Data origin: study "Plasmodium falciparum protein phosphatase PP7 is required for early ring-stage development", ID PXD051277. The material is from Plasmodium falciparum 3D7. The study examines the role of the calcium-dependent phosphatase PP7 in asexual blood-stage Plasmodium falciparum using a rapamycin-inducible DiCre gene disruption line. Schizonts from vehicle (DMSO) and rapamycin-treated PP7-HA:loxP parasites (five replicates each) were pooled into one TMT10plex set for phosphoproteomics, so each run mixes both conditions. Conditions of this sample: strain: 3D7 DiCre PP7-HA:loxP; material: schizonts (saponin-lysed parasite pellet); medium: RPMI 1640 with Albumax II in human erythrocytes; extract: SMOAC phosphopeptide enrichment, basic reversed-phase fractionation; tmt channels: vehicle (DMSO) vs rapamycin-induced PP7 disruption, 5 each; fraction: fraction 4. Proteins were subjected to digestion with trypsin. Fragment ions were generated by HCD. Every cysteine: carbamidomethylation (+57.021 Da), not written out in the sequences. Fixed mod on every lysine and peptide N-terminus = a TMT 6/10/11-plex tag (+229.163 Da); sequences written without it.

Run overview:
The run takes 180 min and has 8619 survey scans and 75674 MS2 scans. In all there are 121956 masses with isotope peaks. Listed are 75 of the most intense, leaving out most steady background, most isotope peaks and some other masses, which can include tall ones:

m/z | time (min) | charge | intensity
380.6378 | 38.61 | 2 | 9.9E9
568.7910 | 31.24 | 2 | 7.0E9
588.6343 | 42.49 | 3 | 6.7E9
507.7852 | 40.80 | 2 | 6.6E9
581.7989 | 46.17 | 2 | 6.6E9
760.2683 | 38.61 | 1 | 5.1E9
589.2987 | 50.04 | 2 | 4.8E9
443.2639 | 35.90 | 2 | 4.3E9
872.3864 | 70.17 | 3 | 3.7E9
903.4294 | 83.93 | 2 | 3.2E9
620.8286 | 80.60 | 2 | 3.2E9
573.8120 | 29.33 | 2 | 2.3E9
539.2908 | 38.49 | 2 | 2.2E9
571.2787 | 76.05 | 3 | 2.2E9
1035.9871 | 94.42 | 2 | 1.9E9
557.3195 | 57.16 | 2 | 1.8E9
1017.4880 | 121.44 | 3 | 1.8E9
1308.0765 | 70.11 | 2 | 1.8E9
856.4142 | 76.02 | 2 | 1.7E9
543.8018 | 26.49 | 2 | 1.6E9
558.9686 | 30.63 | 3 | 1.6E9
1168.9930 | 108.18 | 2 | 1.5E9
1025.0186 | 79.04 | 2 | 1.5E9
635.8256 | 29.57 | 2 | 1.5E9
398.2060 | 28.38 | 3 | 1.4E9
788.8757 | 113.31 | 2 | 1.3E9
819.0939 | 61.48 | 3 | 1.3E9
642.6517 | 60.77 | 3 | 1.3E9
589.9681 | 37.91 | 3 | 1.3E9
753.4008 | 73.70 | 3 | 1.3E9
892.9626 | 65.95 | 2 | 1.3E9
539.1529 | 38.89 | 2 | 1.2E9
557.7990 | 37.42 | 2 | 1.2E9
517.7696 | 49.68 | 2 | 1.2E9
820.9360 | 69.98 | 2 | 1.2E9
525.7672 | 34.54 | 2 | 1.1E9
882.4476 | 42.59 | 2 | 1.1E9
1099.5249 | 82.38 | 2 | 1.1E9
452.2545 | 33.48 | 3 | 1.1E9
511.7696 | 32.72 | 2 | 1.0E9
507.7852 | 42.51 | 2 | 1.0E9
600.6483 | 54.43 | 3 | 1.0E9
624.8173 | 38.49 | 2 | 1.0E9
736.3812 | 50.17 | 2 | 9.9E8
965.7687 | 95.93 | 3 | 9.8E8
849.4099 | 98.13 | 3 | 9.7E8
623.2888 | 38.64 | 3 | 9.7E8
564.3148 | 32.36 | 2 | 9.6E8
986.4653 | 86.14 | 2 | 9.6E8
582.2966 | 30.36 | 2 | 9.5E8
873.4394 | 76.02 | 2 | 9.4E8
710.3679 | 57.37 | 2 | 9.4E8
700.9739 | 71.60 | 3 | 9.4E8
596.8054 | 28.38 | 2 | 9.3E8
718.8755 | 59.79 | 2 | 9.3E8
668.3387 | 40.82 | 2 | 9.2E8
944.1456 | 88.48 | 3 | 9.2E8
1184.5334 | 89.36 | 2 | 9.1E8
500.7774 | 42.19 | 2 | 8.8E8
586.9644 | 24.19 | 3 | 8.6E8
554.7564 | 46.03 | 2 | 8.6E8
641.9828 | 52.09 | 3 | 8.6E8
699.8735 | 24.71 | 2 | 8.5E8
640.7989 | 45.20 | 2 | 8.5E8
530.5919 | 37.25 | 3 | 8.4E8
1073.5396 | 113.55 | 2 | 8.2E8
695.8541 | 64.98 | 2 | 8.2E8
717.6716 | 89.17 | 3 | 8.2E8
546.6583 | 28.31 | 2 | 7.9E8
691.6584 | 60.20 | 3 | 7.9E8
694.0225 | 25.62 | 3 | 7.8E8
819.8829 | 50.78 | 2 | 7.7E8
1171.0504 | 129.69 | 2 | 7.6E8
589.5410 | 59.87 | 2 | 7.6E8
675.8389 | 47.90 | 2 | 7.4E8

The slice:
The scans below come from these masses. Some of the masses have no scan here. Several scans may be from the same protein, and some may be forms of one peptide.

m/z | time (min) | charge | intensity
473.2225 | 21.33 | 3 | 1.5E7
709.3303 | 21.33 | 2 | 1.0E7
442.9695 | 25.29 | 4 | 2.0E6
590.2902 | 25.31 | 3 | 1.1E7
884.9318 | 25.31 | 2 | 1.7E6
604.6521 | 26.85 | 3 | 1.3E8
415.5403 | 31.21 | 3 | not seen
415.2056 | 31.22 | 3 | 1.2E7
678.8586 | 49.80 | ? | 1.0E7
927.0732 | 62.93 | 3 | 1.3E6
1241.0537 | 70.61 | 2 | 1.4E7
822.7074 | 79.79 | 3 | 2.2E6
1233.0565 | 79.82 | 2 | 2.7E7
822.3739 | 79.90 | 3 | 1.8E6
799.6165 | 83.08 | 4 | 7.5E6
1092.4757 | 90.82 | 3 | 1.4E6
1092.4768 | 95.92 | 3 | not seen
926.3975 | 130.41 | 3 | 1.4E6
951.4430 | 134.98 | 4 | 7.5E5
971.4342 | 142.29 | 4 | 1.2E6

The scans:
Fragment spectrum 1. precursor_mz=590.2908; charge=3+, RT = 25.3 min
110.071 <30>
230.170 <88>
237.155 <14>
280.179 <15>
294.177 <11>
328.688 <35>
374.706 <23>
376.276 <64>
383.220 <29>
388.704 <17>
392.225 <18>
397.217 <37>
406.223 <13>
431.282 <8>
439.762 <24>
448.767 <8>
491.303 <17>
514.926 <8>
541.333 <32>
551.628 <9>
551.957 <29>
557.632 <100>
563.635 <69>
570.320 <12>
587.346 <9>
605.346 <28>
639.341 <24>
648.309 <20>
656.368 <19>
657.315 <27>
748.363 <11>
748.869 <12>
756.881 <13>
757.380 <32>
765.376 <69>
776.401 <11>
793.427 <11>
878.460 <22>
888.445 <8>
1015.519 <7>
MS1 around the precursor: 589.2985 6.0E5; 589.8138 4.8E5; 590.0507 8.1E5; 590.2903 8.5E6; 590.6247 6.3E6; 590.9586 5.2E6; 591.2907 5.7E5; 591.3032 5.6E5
Best hit: SRNS(+79.97)HICNDK
Confidence: 99%
Runners-up: nothing close
Labelled peaks:
110.071 <30> [immonium H]
230.170 <88> [intact tag]
237.155 <14> [b2^2]
280.179 <15> [none]
294.177 <11> [b3^2]
328.688 <35> [b4-98^2]
374.706 <23> [none]
376.276 <64> [y1]
383.220 <29> [none]
388.704 <17> [none]
392.225 <18> [none]
397.217 <37> [b5-98^2]
406.223 <13> [none]
431.282 <8> [none]
439.762 <24> [none]
448.767 <8> [none]
491.303 <17> [y2]
514.926 <8> [none]
541.333 <32> [none]
551.628 <9> [none]
551.957 <29> [none]
557.632 <100> [precursor-98^3]
563.635 <69> [none]
570.320 <12> [b3-17]
587.346 <9> [b3]
605.346 <28> [y3]
639.341 <24> [none]
648.309 <20> [b9-98^2]
656.368 <19> [b4-98]
657.315 <27> [none]
748.363 <11> [none]
748.869 <12> [none]
756.881 <13> [none]
757.380 <32> [none]
765.376 <69> [y4]
776.401 <11> [none]
793.427 <11> [b5-98]
878.460 <22> [y5]
888.445 <8> [none]
1015.519 <7> [y6]

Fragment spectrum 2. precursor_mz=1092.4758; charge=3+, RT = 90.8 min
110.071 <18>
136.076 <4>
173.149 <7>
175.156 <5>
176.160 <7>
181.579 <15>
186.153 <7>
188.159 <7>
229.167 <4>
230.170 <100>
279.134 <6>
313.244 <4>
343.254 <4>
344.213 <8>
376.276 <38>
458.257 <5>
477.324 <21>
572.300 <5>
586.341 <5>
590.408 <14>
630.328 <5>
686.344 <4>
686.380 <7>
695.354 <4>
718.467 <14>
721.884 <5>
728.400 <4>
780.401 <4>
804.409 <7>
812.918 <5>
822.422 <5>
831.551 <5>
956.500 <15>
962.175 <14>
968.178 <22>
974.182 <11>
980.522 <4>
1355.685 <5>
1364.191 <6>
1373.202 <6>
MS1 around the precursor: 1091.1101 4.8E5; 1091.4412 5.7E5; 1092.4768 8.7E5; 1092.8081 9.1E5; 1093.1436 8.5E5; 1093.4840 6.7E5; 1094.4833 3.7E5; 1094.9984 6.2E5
Best hit: NNNRS(+79.97)FS(+79.97)NRS(+79.97)VATCES(+79.97)AIQLTK
Confidence: 25%
Runners-up: NNNRS(+79.97)FS(+79.97)NRS(+79.97)VAT(+79.97)CESAIQLTK, 20%; NNNRS(+79.97)FSNRS(+79.97)VAT(+79.97)CES(+79.97)AIQLTK, 20%; NNNRS(+79.97)FS(+79.97)NRSVAT(+79.97)CES(+79.97)AIQLTK, 15%
The fragments leave the site open.
Labelled peaks (best match):
110.071 <18> [none]
136.076 <4> [none]
173.149 <7> [none]
175.156 <5> [none]
176.160 <7> [none]
181.579 <15> [none]
186.153 <7> [none]
188.159 <7> [none]
229.167 <4> [none]
230.170 <100> [intact tag]
279.134 <6> [none]
313.244 <4> [none]
343.254 <4> [none]
344.213 <8> [b1]
376.276 <38> [y1]
458.257 <5> [b2]
477.324 <21> [y2]
572.300 <5> [b3]
586.341 <5> [none]
590.408 <14> [y3]
630.328 <5> [none]
686.344 <4> [none]
686.380 <7> [none]
695.354 <4> [none]
718.467 <14> [y4]
721.884 <5> [none]
728.400 <4> [b4]
780.401 <4> [none]
804.409 <7> [none]
812.918 <5> [none]
822.422 <5> [none]
831.551 <5> [y5]
956.500 <15> [none]
962.175 <14> [none]
968.178 <22> [none]
974.182 <11> [none]
980.522 <4> [none]
1355.685 <5> [none]
1364.191 <6> [none]
1373.202 <6> [none]

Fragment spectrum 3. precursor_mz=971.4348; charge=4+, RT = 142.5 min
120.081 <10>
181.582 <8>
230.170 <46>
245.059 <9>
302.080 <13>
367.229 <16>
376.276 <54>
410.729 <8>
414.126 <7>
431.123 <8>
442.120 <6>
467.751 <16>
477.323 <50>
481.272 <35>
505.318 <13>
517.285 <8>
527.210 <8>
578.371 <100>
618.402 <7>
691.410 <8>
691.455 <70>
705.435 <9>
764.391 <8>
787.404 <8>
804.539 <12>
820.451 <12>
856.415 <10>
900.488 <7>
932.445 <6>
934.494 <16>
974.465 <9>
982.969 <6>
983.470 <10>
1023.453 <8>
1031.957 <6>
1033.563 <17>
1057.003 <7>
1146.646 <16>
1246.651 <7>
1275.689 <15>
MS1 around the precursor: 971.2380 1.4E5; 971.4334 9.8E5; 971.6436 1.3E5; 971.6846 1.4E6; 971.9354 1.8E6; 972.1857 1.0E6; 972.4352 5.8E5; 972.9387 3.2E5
Best hit: HNPLENVIEHDS(+79.97)DS(+79.97)TTFLS(+79.97)NDDEIITTK
Confidence: 20%
Runners-up: HNPLENVIEHDS(+79.97)DSTT(+79.97)FLS(+79.97)NDDEIITTK, 15%; HNPLENVIEHDS(+79.97)DST(+79.97)TFLS(+79.97)NDDEIITTK, 15%; HNPLENVIEHDS(+79.97)DS(+79.97)TT(+79.97)FLSNDDEIITTK, 15%
The fragments leave the site open.
Labelled peaks (best match):
120.081 <10> [immonium F]
181.582 <8> [none]
230.170 <46> [intact tag]
245.059 <9> [none]
302.080 <13> [none]
367.229 <16> [b1]
376.276 <54> [y1]
410.729 <8> [b5^2]
414.126 <7> [none]
431.123 <8> [none]
442.120 <6> [none]
467.751 <16> [b6^2]
477.323 <50> [y2]
481.272 <35> [b2]
505.318 <13> [none]
517.285 <8> [b7^2]
527.210 <8> [none]
578.371 <100> [y3]
618.402 <7> [none]
691.410 <8> [b4]
691.455 <70> [y4]
705.435 <9> [none]
764.391 <8> [b11^2]
787.404 <8> [none]
804.539 <12> [y5]
820.451 <12> [b5]
856.415 <10> [b13-98^2]
900.488 <7> [none]
932.445 <6> [none]
934.494 <16> [b6]
974.465 <9> [none]
982.969 <6> [none]
983.470 <10> [none]
1023.453 <8> [none]
1031.957 <6> [none]
1033.563 <17> [b7]
1057.003 <7> [none]
1146.646 <16> [b8]
1246.651 <7> [none]
1275.689 <15> [b9]

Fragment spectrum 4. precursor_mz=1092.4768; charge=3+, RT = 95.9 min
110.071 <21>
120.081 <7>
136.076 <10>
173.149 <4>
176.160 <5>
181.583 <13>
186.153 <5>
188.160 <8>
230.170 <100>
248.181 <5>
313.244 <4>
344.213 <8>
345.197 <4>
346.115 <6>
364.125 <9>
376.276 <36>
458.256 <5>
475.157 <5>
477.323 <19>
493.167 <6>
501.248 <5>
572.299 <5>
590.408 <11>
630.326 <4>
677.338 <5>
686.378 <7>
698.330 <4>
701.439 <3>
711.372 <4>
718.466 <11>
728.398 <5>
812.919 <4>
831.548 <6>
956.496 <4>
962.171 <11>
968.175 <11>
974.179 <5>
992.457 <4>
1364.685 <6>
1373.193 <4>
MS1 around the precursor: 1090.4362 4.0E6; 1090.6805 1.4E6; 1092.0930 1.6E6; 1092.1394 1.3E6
Best hit: NNNRS(+79.97)FS(+79.97)NRS(+79.97)VATCES(+79.97)AIQLTK
Confidence: 25%
Runners-up: NNNRS(+79.97)FS(+79.97)NRS(+79.97)VAT(+79.97)CESAIQLTK, 20%; NNNRS(+79.97)FSNRS(+79.97)VAT(+79.97)CES(+79.97)AIQLTK, 15%; NNNRS(+79.97)FS(+79.97)NRSVAT(+79.97)CES(+79.97)AIQLTK, 15%
The fragments leave the site open.
Labelled peaks (best match):
110.071 <21> [none]
120.081 <7> [immonium F]
136.076 <10> [none]
173.149 <4> [none]
176.160 <5> [none]
181.583 <13> [none]
186.153 <5> [none]
188.160 <8> [none]
230.170 <100> [intact tag]
248.181 <5> [none]
313.244 <4> [none]
344.213 <8> [b1]
345.197 <4> [none]
346.115 <6> [none]
364.125 <9> [none]
376.276 <36> [y1]
458.256 <5> [b2]
475.157 <5> [none]
477.323 <19> [y2]
493.167 <6> [none]
501.248 <5> [none]
572.299 <5> [b3]
590.408 <11> [y3]
630.326 <4> [none]
677.338 <5> [none]
686.378 <7> [none]
698.330 <4> [none]
701.439 <3> [y4-17]
711.372 <4> [b4-17]
718.466 <11> [y4]
728.398 <5> [b4]
812.919 <4> [none]
831.548 <6> [y5]
956.496 <4> [none]
962.171 <11> [none]
968.175 <11> [none]
974.179 <5> [none]
992.457 <4> [none]
1364.685 <6> [none]
1373.193 <4> [none]

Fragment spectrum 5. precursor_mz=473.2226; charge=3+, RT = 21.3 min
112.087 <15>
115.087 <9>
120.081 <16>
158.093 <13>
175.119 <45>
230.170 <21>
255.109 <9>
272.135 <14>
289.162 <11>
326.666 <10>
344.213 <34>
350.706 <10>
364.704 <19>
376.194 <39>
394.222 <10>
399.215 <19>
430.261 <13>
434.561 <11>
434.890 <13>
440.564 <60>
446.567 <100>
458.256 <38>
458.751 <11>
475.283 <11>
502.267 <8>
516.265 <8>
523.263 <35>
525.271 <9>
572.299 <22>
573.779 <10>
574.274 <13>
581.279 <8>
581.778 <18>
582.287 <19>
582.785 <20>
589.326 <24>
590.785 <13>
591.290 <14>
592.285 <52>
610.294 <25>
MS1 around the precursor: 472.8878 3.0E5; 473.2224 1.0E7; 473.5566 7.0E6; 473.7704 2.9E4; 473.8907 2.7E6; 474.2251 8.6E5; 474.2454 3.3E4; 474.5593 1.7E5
Best hit: NNNRS(+79.97)FSNR
Confidence: 99%
Runners-up: nothing close
Labelled peaks:
112.087 <15> [immonium R-17]
115.087 <9> [none]
120.081 <16> [immonium F]
158.093 <13> [y1-17]
175.119 <45> [y1]
230.170 <21> [intact tag]
255.109 <9> [none]
272.135 <14> [y2-17]
289.162 <11> [y2]
326.666 <10> [none]
344.213 <34> [b1]
350.706 <10> [none]
364.704 <19> [b4^2]
376.194 <39> [y3]
394.222 <10> [none]
399.215 <19> [b5-98^2]
430.261 <13> [a2]
434.561 <11> [none]
434.890 <13> [none]
440.564 <60> [precursor-98^3]
446.567 <100> [none]
458.256 <38> [b2]
458.751 <11> [none]
475.283 <11> [none]
502.267 <8> [none]
516.265 <8> [b7-98^2]
523.263 <35> [y4]
525.271 <9> [none]
572.299 <22> [b3]
573.779 <10> [none]
574.274 <13> [none]
581.279 <8> [none]
581.778 <18> [none]
582.287 <19> [none]
582.785 <20> [none]
589.326 <24> [none]
590.785 <13> [none]
591.290 <14> [none]
592.285 <52> [y5-98]
610.294 <25> [none]

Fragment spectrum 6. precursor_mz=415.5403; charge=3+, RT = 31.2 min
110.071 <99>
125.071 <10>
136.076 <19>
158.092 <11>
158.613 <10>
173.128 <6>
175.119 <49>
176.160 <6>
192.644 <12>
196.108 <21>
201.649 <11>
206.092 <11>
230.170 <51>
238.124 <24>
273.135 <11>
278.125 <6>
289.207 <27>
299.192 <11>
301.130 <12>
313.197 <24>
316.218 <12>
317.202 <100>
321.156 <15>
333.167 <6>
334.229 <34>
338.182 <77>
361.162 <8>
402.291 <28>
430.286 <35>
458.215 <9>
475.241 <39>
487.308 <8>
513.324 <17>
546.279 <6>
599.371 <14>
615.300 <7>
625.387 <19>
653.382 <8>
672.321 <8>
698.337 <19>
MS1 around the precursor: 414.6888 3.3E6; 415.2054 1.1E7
Best hit: SITS(+79.97)AHYR via the M+1 peak
Confidence: 60%
Runners-up: SIT(+79.97)SAHYR via the M+1 peak, 35%
The fragments leave the site open.
Labelled peaks (best match):
110.071 <99> [immonium H]
125.071 <10> [none]
136.076 <19> [immonium Y]
158.092 <11> [y1-17]
158.613 <10> [none]
173.128 <6> [none]
175.119 <49> [y1]
176.160 <6> [none]
192.644 <12> [none]
196.108 <21> [none]
201.649 <11> [none]
206.092 <11> [none]
230.170 <51> [intact tag]
238.124 <24> [y3^2]
273.135 <11> [HY-28 internal]
278.125 <6> [none]
289.207 <27> [a1]
299.192 <11> [none]
301.130 <12> [HY internal]
313.197 <24> [none]
316.218 <12> [none]
317.202 <100> [b1]
321.156 <15> [y2-17]
333.167 <6> [none]
334.229 <34> [none]
338.182 <77> [y2]
361.162 <8> [none]
402.291 <28> [a2]
430.286 <35> [b2]
458.215 <9> [y3-17]
475.241 <39> [y3]
487.308 <8> [none]
513.324 <17> [b3-18]
546.279 <6> [y4]
599.371 <14> [none]
615.300 <7> [y5-98]
625.387 <19> [none]
653.382 <8> [none]
672.321 <8> [none]
698.337 <19> [b4]

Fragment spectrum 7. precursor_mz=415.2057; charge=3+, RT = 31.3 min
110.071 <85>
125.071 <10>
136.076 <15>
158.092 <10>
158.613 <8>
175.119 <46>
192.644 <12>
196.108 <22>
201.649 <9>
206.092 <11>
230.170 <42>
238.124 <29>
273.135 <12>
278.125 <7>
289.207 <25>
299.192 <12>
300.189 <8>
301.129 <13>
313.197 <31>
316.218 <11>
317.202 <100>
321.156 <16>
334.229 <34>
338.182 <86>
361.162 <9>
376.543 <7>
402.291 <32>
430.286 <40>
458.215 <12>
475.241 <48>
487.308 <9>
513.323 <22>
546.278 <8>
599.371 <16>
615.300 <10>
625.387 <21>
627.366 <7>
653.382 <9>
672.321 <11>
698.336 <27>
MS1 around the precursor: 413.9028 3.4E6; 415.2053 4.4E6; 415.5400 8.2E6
Best hit: SITS(+79.97)AHYR
Confidence: 75%
Runners-up: SIT(+79.97)SAHYR, 20%
The fragments leave the site open.
Labelled peaks (best match):
110.071 <85> [immonium H]
125.071 <10> [none]
136.076 <15> [immonium Y]
158.092 <10> [y1-17]
158.613 <8> [none]
175.119 <46> [y1]
192.644 <12> [none]
196.108 <22> [none]
201.649 <9> [none]
206.092 <11> [none]
230.170 <42> [intact tag]
238.124 <29> [y3^2]
273.135 <12> [HY-28 internal]
278.125 <7> [none]
289.207 <25> [a1]
299.192 <12> [none]
300.189 <8> [none]
301.129 <13> [HY internal]
313.197 <31> [none]
316.218 <11> [none]
317.202 <100> [b1]
321.156 <16> [y2-17]
334.229 <34> [none]
338.182 <86> [y2]
361.162 <9> [none]
376.543 <7> [none]
402.291 <32> [a2]
430.286 <40> [b2]
458.215 <12> [y3-17]
475.241 <48> [y3]
487.308 <9> [none]
513.323 <22> [b3-18]
546.278 <8> [y4]
599.371 <16> [none]
615.300 <10> [y5-98]
625.387 <21> [none]
627.366 <7> [none]
653.382 <9> [none]
672.321 <11> [none]
698.336 <27> [b4]

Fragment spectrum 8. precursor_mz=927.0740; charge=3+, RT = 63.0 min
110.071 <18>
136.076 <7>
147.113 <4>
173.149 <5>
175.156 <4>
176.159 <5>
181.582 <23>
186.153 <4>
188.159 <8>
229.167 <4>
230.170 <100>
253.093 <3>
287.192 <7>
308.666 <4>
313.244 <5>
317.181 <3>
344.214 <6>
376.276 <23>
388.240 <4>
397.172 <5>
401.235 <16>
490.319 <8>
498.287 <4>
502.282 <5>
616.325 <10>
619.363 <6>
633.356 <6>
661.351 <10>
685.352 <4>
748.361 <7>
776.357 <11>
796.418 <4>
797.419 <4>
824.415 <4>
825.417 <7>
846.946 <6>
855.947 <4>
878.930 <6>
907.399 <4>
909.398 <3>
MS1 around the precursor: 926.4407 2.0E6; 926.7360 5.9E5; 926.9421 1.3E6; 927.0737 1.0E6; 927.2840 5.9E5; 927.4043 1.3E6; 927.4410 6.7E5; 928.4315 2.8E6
Best hit: GNPYYTSDHDEDQT(+79.97)DLENK
Confidence: 35%
Runners-up: GNPYYTS(+79.97)DHDEDQTDLENK, 35%; GNPYYT(+79.97)SDHDEDQTDLENK, 15%
The fragments leave the site open.
Labelled peaks (best match):
110.071 <18> [immonium H]
136.076 <7> [immonium Y]
147.113 <4> [none]
173.149 <5> [none]
175.156 <4> [none]
176.159 <5> [none]
181.582 <23> [none]
186.153 <4> [none]
188.159 <8> [none]
229.167 <4> [none]
230.170 <100> [intact tag]
253.093 <3> [none]
287.192 <7> [b1]
308.666 <4> [none]
313.244 <5> [none]
317.181 <3> [none]
344.214 <6> [none]
376.276 <23> [y1]
388.240 <4> [none]
397.172 <5> [none]
401.235 <16> [b2]
490.319 <8> [y2]
498.287 <4> [b3]
502.282 <5> [none]
616.325 <10> [none]
619.363 <6> [y3]
633.356 <6> [a4]
661.351 <10> [b4]
685.352 <4> [none]
748.361 <7> [none]
776.357 <11> [none]
796.418 <4> [a5]
797.419 <4> [none]
824.415 <4> [b5]
825.417 <7> [none]
846.946 <6> [none]
855.947 <4> [none]
878.930 <6> [none]
907.399 <4> [none]
909.398 <3> [none]

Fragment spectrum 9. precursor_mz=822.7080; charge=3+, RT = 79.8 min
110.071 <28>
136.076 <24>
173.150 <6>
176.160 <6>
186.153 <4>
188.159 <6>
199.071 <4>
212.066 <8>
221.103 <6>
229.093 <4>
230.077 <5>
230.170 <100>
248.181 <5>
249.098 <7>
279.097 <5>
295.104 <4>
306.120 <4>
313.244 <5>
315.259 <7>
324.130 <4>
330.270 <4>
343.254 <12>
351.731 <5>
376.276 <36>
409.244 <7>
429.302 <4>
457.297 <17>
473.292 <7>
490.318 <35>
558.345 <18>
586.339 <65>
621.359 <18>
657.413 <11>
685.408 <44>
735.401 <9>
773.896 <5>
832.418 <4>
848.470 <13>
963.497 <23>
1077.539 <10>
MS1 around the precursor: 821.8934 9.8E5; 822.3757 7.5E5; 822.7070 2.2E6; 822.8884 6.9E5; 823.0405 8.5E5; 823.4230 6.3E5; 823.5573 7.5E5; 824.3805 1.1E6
Best hit: LNEVYDNQS(+79.97)EDNNMNK via the M+1 peak
Confidence: 99%
Runners-up: nothing close
Labelled peaks:
110.071 <28> [none]
136.076 <24> [immonium Y]
173.150 <6> [none]
176.160 <6> [none]
186.153 <4> [none]
188.159 <6> [none]
199.071 <4> [none]
212.066 <8> [none]
221.103 <6> [none]
229.093 <4> [NN internal]
230.077 <5> [DN internal]
230.170 <100> [intact tag]
248.181 <5> [none]
249.098 <7> [none]
279.097 <5> [YD internal]
295.104 <4> [none]
306.120 <4> [none]
313.244 <5> [none]
315.259 <7> [a1]
324.130 <4> [none]
330.270 <4> [none]
343.254 <12> [b1]
351.731 <5> [none]
376.276 <36> [y1]
409.244 <7> [none]
429.302 <4> [a2]
457.297 <17> [b2]
473.292 <7> [y2-17]
490.318 <35> [y2]
558.345 <18> [a3]
586.339 <65> [b3]
621.359 <18> [y3]
657.413 <11> [a4]
685.408 <44> [b4]
735.401 <9> [y4]
773.896 <5> [none]
832.418 <4> [y5-17]
848.470 <13> [b5]
963.497 <23> [b6]
1077.539 <10> [b7]

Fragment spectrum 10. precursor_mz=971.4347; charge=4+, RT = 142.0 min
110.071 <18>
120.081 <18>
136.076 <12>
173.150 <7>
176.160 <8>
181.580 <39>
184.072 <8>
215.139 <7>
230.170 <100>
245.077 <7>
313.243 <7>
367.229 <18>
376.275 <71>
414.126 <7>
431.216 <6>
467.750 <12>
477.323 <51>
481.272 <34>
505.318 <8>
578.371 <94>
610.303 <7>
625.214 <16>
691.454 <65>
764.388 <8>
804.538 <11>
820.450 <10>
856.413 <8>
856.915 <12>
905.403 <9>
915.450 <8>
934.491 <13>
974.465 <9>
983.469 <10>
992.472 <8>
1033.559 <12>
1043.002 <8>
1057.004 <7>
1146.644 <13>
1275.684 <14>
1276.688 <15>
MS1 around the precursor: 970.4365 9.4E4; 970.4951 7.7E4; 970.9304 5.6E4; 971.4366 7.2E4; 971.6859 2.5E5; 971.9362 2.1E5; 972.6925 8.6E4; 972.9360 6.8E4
Best hit: HNPLENVIEHDS(+79.97)DS(+79.97)TTFLS(+79.97)NDDEIITTK
Confidence: 20%
Runners-up: HNPLENVIEHDS(+79.97)DSTT(+79.97)FLS(+79.97)NDDEIITTK, 20%; HNPLENVIEHDS(+79.97)DST(+79.97)TFLS(+79.97)NDDEIITTK, 15%; HNPLENVIEHDS(+79.97)DS(+79.97)TT(+79.97)FLSNDDEIITTK, 15%
The fragments leave the site open.
Labelled peaks (best match):
110.071 <18> [immonium H]
120.081 <18> [immonium F]
136.076 <12> [none]
173.150 <7> [none]
176.160 <8> [none]
181.580 <39> [none]
184.072 <8> [none]
215.139 <7> [IT internal]
230.170 <100> [intact tag]
245.077 <7> [DE internal]
313.243 <7> [none]
367.229 <18> [b1]
376.275 <71> [y1]
414.126 <7> [none]
431.216 <6> [none]
467.750 <12> [b6^2]
477.323 <51> [y2]
481.272 <34> [b2]
505.318 <8> [none]
578.371 <94> [y3]
610.303 <7> [none]
625.214 <16> [none]
691.454 <65> [y4]
764.388 <8> [b11^2]
804.538 <11> [y5]
820.450 <10> [b5]
856.413 <8> [b13-98^2]
856.915 <12> [b13-98^2+i]
905.403 <9> [b13^2]
915.450 <8> [none]
934.491 <13> [b6]
974.465 <9> [none]
983.469 <10> [none]
992.472 <8> [none]
1033.559 <12> [b7]
1043.002 <8> [none]
1057.004 <7> [none]
1146.644 <13> [b8]
1275.684 <14> [b9]
1276.688 <15> [b9+i]

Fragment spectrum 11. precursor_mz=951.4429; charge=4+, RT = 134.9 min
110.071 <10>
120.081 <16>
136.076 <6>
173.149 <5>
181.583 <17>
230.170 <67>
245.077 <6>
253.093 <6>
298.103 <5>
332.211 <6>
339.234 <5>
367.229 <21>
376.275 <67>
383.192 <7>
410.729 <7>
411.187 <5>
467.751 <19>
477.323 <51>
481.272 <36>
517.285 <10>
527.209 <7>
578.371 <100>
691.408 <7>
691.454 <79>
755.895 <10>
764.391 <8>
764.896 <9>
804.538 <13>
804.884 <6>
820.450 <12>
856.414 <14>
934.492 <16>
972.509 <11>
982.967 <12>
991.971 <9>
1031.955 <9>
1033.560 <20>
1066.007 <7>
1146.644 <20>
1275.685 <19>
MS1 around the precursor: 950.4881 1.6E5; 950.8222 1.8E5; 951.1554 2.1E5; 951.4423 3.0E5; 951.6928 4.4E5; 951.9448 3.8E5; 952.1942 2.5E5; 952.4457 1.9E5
Best hit: HNPLENVIEHDS(+79.97)DSTTFLS(+79.97)NDDEIITTK
Confidence: 30%
Runners-up: HNPLENVIEHDS(+79.97)DS(+79.97)TTFLSNDDEIITTK, 25%; HNPLENVIEHDS(+79.97)DSTT(+79.97)FLSNDDEIITTK, 20%; HNPLENVIEHDS(+79.97)DST(+79.97)TFLSNDDEIITTK, 15%
The fragments leave the site open.
Labelled peaks (best match):
110.071 <10> [immonium H]
120.081 <16> [immonium F]
136.076 <6> [none]
173.149 <5> [none]
181.583 <17> [none]
230.170 <67> [intact tag]
245.077 <6> [DE internal]
253.093 <6> [HD internal]
298.103 <5> [none]
332.211 <6> [none]
339.234 <5> [a1]
367.229 <21> [b1]
376.275 <67> [y1]
383.192 <7> [none]
410.729 <7> [b5^2]
411.187 <5> [none]
467.751 <19> [b6^2]
477.323 <51> [y2]
481.272 <36> [b2]
517.285 <10> [b7^2]
527.209 <7> [none]
578.371 <100> [y3]
691.408 <7> [b4]
691.454 <79> [y4]
755.895 <10> [none]
764.391 <8> [b11^2]
764.896 <9> [b11^2+i]
804.538 <13> [y5]
804.884 <6> [none]
820.450 <12> [b5]
856.414 <14> [b13-98^2]
934.492 <16> [b6]
972.509 <11> [none]
982.967 <12> [none]
991.971 <9> [none]
1031.955 <9> [none]
1033.560 <20> [b7]
1066.007 <7> [none]
1146.644 <20> [b8]
1275.685 <19> [b9]

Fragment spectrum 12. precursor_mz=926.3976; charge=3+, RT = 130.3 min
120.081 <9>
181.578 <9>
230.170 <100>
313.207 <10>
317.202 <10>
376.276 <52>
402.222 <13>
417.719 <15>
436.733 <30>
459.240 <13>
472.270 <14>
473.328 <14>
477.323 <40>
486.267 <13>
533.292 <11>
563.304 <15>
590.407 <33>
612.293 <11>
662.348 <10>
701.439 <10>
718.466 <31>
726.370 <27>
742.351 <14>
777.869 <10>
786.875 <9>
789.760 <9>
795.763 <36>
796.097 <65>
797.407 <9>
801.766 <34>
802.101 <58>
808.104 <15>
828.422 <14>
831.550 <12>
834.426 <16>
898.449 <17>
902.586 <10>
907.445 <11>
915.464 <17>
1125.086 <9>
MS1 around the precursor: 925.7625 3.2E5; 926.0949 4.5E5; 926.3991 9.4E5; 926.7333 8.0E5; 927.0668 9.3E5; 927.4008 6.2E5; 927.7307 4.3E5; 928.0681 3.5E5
Best hit: SFS(+79.97)NRS(+79.97)VAT(+79.97)CES(+79.97)AIQLTK
Confidence: 95%
Runners-up: nothing close
Labelled peaks:
120.081 <9> [immonium F]
181.578 <9> [none]
230.170 <100> [intact tag]
313.207 <10> [none]
317.202 <10> [b1]
376.276 <52> [y1]
402.222 <13> [b5-98^2]
417.719 <15> [none]
436.733 <30> [none]
459.240 <13> [none]
472.270 <14> [none]
473.328 <14> [none]
477.323 <40> [y2]
486.267 <13> [none]
533.292 <11> [b3-98]
563.304 <15> [none]
590.407 <33> [y3]
612.293 <11> [none]
662.348 <10> [none]
701.439 <10> [y4-17]
718.466 <31> [y4]
726.370 <27> [none]
742.351 <14> [none]
777.869 <10> [none]
786.875 <9> [none]
789.760 <9> [none]
795.763 <36> [none]
796.097 <65> [none]
797.407 <9> [none]
801.766 <34> [none]
802.101 <58> [none]
808.104 <15> [none]
828.422 <14> [none]
831.550 <12> [y5]
834.426 <16> [none]
898.449 <17> [none]
902.586 <10> [y6]
907.445 <11> [none]
915.464 <17> [none]
1125.086 <9> [none]

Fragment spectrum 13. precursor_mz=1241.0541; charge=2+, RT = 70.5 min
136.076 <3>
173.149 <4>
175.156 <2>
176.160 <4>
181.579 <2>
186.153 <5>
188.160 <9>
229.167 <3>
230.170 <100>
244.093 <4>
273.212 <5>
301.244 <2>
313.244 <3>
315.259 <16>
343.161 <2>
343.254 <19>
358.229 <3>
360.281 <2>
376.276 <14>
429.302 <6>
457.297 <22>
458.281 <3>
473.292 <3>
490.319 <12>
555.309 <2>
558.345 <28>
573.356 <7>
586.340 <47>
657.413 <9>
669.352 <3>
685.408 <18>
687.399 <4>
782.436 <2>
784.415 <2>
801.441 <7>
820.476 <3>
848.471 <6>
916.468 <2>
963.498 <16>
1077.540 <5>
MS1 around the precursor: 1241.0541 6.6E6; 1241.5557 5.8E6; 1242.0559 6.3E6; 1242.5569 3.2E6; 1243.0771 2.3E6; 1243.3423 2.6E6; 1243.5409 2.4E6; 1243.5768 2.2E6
Best hit: LNEVYDNQS(+79.97)EDNNM(+15.99)NK
Confidence: 99%
Runners-up: nothing close
Labelled peaks:
136.076 <3> [immonium Y]
173.149 <4> [none]
175.156 <2> [none]
176.160 <4> [none]
181.579 <2> [none]
186.153 <5> [none]
188.160 <9> [none]
229.167 <3> [none]
230.170 <100> [intact tag]
244.093 <4> [NE internal]
273.212 <5> [none]
301.244 <2> [none]
313.244 <3> [none]
315.259 <16> [a1]
343.161 <2> [NEV internal]
343.254 <19> [b1]
358.229 <3> [none]
360.281 <2> [none]
376.276 <14> [y1]
429.302 <6> [a2]
457.297 <22> [b2]
458.281 <3> [none]
473.292 <3> [y2-17]
490.319 <12> [y2]
555.309 <2> [none]
558.345 <28> [a3]
573.356 <7> [y3-64]
586.340 <47> [b3]
657.413 <9> [a4]
669.352 <3> [none]
685.408 <18> [b4]
687.399 <4> [y4-64]
782.436 <2> [none]
784.415 <2> [none]
801.441 <7> [y5-64]
820.476 <3> [a5]
848.471 <6> [b5]
916.468 <2> [y6-64]
963.498 <16> [b6]
1077.540 <5> [b7]

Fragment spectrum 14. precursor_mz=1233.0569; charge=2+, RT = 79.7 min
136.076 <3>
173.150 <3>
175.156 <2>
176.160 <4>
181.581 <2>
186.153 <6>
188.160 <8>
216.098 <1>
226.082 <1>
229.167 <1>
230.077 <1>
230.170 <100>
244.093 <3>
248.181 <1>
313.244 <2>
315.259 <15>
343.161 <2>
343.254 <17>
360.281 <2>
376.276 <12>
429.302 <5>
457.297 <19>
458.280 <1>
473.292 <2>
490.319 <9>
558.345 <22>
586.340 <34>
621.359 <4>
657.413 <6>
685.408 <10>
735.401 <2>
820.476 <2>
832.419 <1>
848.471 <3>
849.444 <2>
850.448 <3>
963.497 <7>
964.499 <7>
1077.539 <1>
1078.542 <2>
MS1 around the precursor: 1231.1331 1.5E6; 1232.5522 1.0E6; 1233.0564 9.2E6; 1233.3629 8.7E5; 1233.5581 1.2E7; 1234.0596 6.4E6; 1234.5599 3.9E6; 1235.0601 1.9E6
Relative to scan 13, the neutral mass is about 15.99 Da lighter. Recurring here: scan 13's b2, b3, b4, b5, b6, b7, y1 and y2.
Best hit: LNEVYDNQS(+79.97)EDNNMNK
Confidence: 99%
Runners-up: nothing close
Labelled peaks:
136.076 <3> [immonium Y]
173.150 <3> [none]
175.156 <2> [none]
176.160 <4> [none]
181.581 <2> [none]
186.153 <6> [none]
188.160 <8> [none]
216.098 <1> [NE-28 internal]
226.082 <1> [NE-18 internal]
229.167 <1> [none]
230.077 <1> [DN internal]
230.170 <100> [intact tag]
244.093 <3> [NE internal]
248.181 <1> [none]
313.244 <2> [none]
315.259 <15> [a1]
343.161 <2> [NEV internal]
343.254 <17> [b1]
360.281 <2> [none]
376.276 <12> [y1]
429.302 <5> [a2]
457.297 <19> [b2]
458.280 <1> [none]
473.292 <2> [y2-17]
490.319 <9> [y2]
558.345 <22> [a3]
586.340 <34> [b3]
621.359 <4> [y3]
657.413 <6> [a4]
685.408 <10> [b4]
735.401 <2> [y4]
820.476 <2> [a5]
832.419 <1> [y5-17]
848.471 <3> [b5]
849.444 <2> [y5]
850.448 <3> [none]
963.497 <7> [b6]
964.499 <7> [b6+i]
1077.539 <1> [b7]
1078.542 <2> [none]

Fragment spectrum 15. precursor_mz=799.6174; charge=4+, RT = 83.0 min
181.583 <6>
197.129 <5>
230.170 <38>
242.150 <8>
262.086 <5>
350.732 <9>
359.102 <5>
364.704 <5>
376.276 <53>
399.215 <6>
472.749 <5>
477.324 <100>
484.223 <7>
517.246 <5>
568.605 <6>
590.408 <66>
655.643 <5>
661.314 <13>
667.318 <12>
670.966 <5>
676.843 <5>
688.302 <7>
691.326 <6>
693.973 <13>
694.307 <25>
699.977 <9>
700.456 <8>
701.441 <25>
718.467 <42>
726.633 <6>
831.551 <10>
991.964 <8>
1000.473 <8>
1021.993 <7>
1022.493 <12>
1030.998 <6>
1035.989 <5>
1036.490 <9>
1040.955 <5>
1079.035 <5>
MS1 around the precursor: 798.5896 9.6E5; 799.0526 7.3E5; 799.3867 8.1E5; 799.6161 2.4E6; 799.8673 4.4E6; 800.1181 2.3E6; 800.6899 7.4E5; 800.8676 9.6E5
Best hit: NNNRS(+79.97)FS(+79.97)NRS(+79.97)VATCESAIQLTK
Confidence: 25%
Runners-up: NNNRS(+79.97)FS(+79.97)NRSVATCES(+79.97)AIQLTK, 15%; NNNRS(+79.97)FS(+79.97)NRSVAT(+79.97)CESAIQLTK, 15%; NNNRS(+79.97)FSNRS(+79.97)VATCES(+79.97)AIQLTK, 15%
The fragments leave the site open.
Labelled peaks (best match):
181.583 <6> [none]
197.129 <5> [none]
230.170 <38> [intact tag]
242.150 <8> [IQ internal]
262.086 <5> [TC internal]
350.732 <9> [y4-18^2]
359.102 <5> [none]
364.704 <5> [b4^2]
376.276 <53> [y1]
399.215 <6> [b5-98^2]
472.749 <5> [b6-98^2]
477.324 <100> [y2]
484.223 <7> [none]
517.246 <5> [none]
568.605 <6> [none]
590.408 <66> [y3]
655.643 <5> [none]
661.314 <13> [none]
667.318 <12> [none]
670.966 <5> [none]
676.843 <5> [none]
688.302 <7> [none]
691.326 <6> [b9-98^2]
693.973 <13> [none]
694.307 <25> [none]
699.977 <9> [none]
700.456 <8> [y4-18]
701.441 <25> [y4-17]
718.467 <42> [y4]
726.633 <6> [none]
831.551 <10> [y5]
991.964 <8> [none]
1000.473 <8> [none]
1021.993 <7> [none]
1022.493 <12> [none]
1030.998 <6> [none]
1035.989 <5> [none]
1036.490 <9> [none]
1040.955 <5> [none]
1079.035 <5> [none]

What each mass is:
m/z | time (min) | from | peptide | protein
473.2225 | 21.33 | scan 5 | NNNRS(+79.97)FSNR | Ras-related protein Rab-11B (C0H5G2)
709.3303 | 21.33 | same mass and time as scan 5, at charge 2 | NNNRS(+79.97)FSNR | Ras-related protein Rab-11B (C0H5G2)
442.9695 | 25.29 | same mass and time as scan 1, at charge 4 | SRNS(+79.97)HICNDK | tRNA (guanine(26)-N(2))-dimethyltransferase (Q8IEC3)
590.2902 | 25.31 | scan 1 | SRNS(+79.97)HICNDK | tRNA (guanine(26)-N(2))-dimethyltransferase (Q8IEC3)
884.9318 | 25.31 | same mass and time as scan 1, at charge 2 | SRNS(+79.97)HICNDK | tRNA (guanine(26)-N(2))-dimethyltransferase (Q8IEC3)
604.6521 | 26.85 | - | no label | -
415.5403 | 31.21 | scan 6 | SITS(+79.97)AHYR via the M+1 peak (site uncertain) | Ras-related protein Rab-11B (C0H5G2)
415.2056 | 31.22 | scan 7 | SITS(+79.97)AHYR (site uncertain) | Ras-related protein Rab-11B (C0H5G2)
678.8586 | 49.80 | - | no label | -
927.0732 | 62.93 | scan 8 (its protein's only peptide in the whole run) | GNPYYTSDHDEDQT(+79.97)DLENK (site uncertain) | U3 small nucleolar RNA-associated protein 25, putative (Q8IJY7) (rests on one peptide)
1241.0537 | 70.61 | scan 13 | LNEVYDNQS(+79.97)EDNNM(+15.99)NK | Ras-related protein Rab-11B (C0H5G2)
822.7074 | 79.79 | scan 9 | LNEVYDNQS(+79.97)EDNNMNK via the M+1 peak | Ras-related protein Rab-11B (C0H5G2)
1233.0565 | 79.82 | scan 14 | LNEVYDNQS(+79.97)EDNNMNK | Ras-related protein Rab-11B (C0H5G2)
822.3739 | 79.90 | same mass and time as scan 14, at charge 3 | LNEVYDNQS(+79.97)EDNNMNK | Ras-related protein Rab-11B (C0H5G2)
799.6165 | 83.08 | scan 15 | NNNRS(+79.97)FS(+79.97)NRS(+79.97)VATCESAIQLTK (only a guess) | Ras-related protein Rab-11B (C0H5G2), if the peptide is right
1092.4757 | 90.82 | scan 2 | NNNRS(+79.97)FS(+79.97)NRS(+79.97)VATCES(+79.97)AIQLTK (only a guess) | Ras-related protein Rab-11B (C0H5G2), if the peptide is right
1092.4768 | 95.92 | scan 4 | NNNRS(+79.97)FS(+79.97)NRS(+79.97)VATCES(+79.97)AIQLTK (only a guess) | Ras-related protein Rab-11B (C0H5G2), if the peptide is right
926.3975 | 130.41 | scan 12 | SFS(+79.97)NRS(+79.97)VAT(+79.97)CES(+79.97)AIQLTK | Ras-related protein Rab-11B (C0H5G2)
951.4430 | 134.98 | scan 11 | HNPLENVIEHDS(+79.97)DSTTFLS(+79.97)NDDEIITTK (site uncertain) | tRNA (guanine(26)-N(2))-dimethyltransferase (Q8IEC3)
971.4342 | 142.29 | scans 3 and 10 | HNPLENVIEHDS(+79.97)DS(+79.97)TTFLS(+79.97)NDDEIITTK (only a guess) | tRNA (guanine(26)-N(2))-dimethyltransferase (Q8IEC3), if the peptide is right

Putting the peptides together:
- Scans 1 and 11: 2 peptides of tRNA (guanine(26)-N(2))-dimethyltransferase (PF3D7_1319300, Q8IEC3). These scans cover residues 26-35 and 224-251 of its 804 residues. Scans 3 and 10 may belong here too.
- Scans 5, 6, 7, 9, 12, 13 and 14: 4 peptides of Ras-related protein Rab-11B (PF3D7_1340700, C0H5G2). These scans cover residues 74-81, 182-203 and 210-225 of its 229 residues. Scans 2, 4 and 15 may belong here too.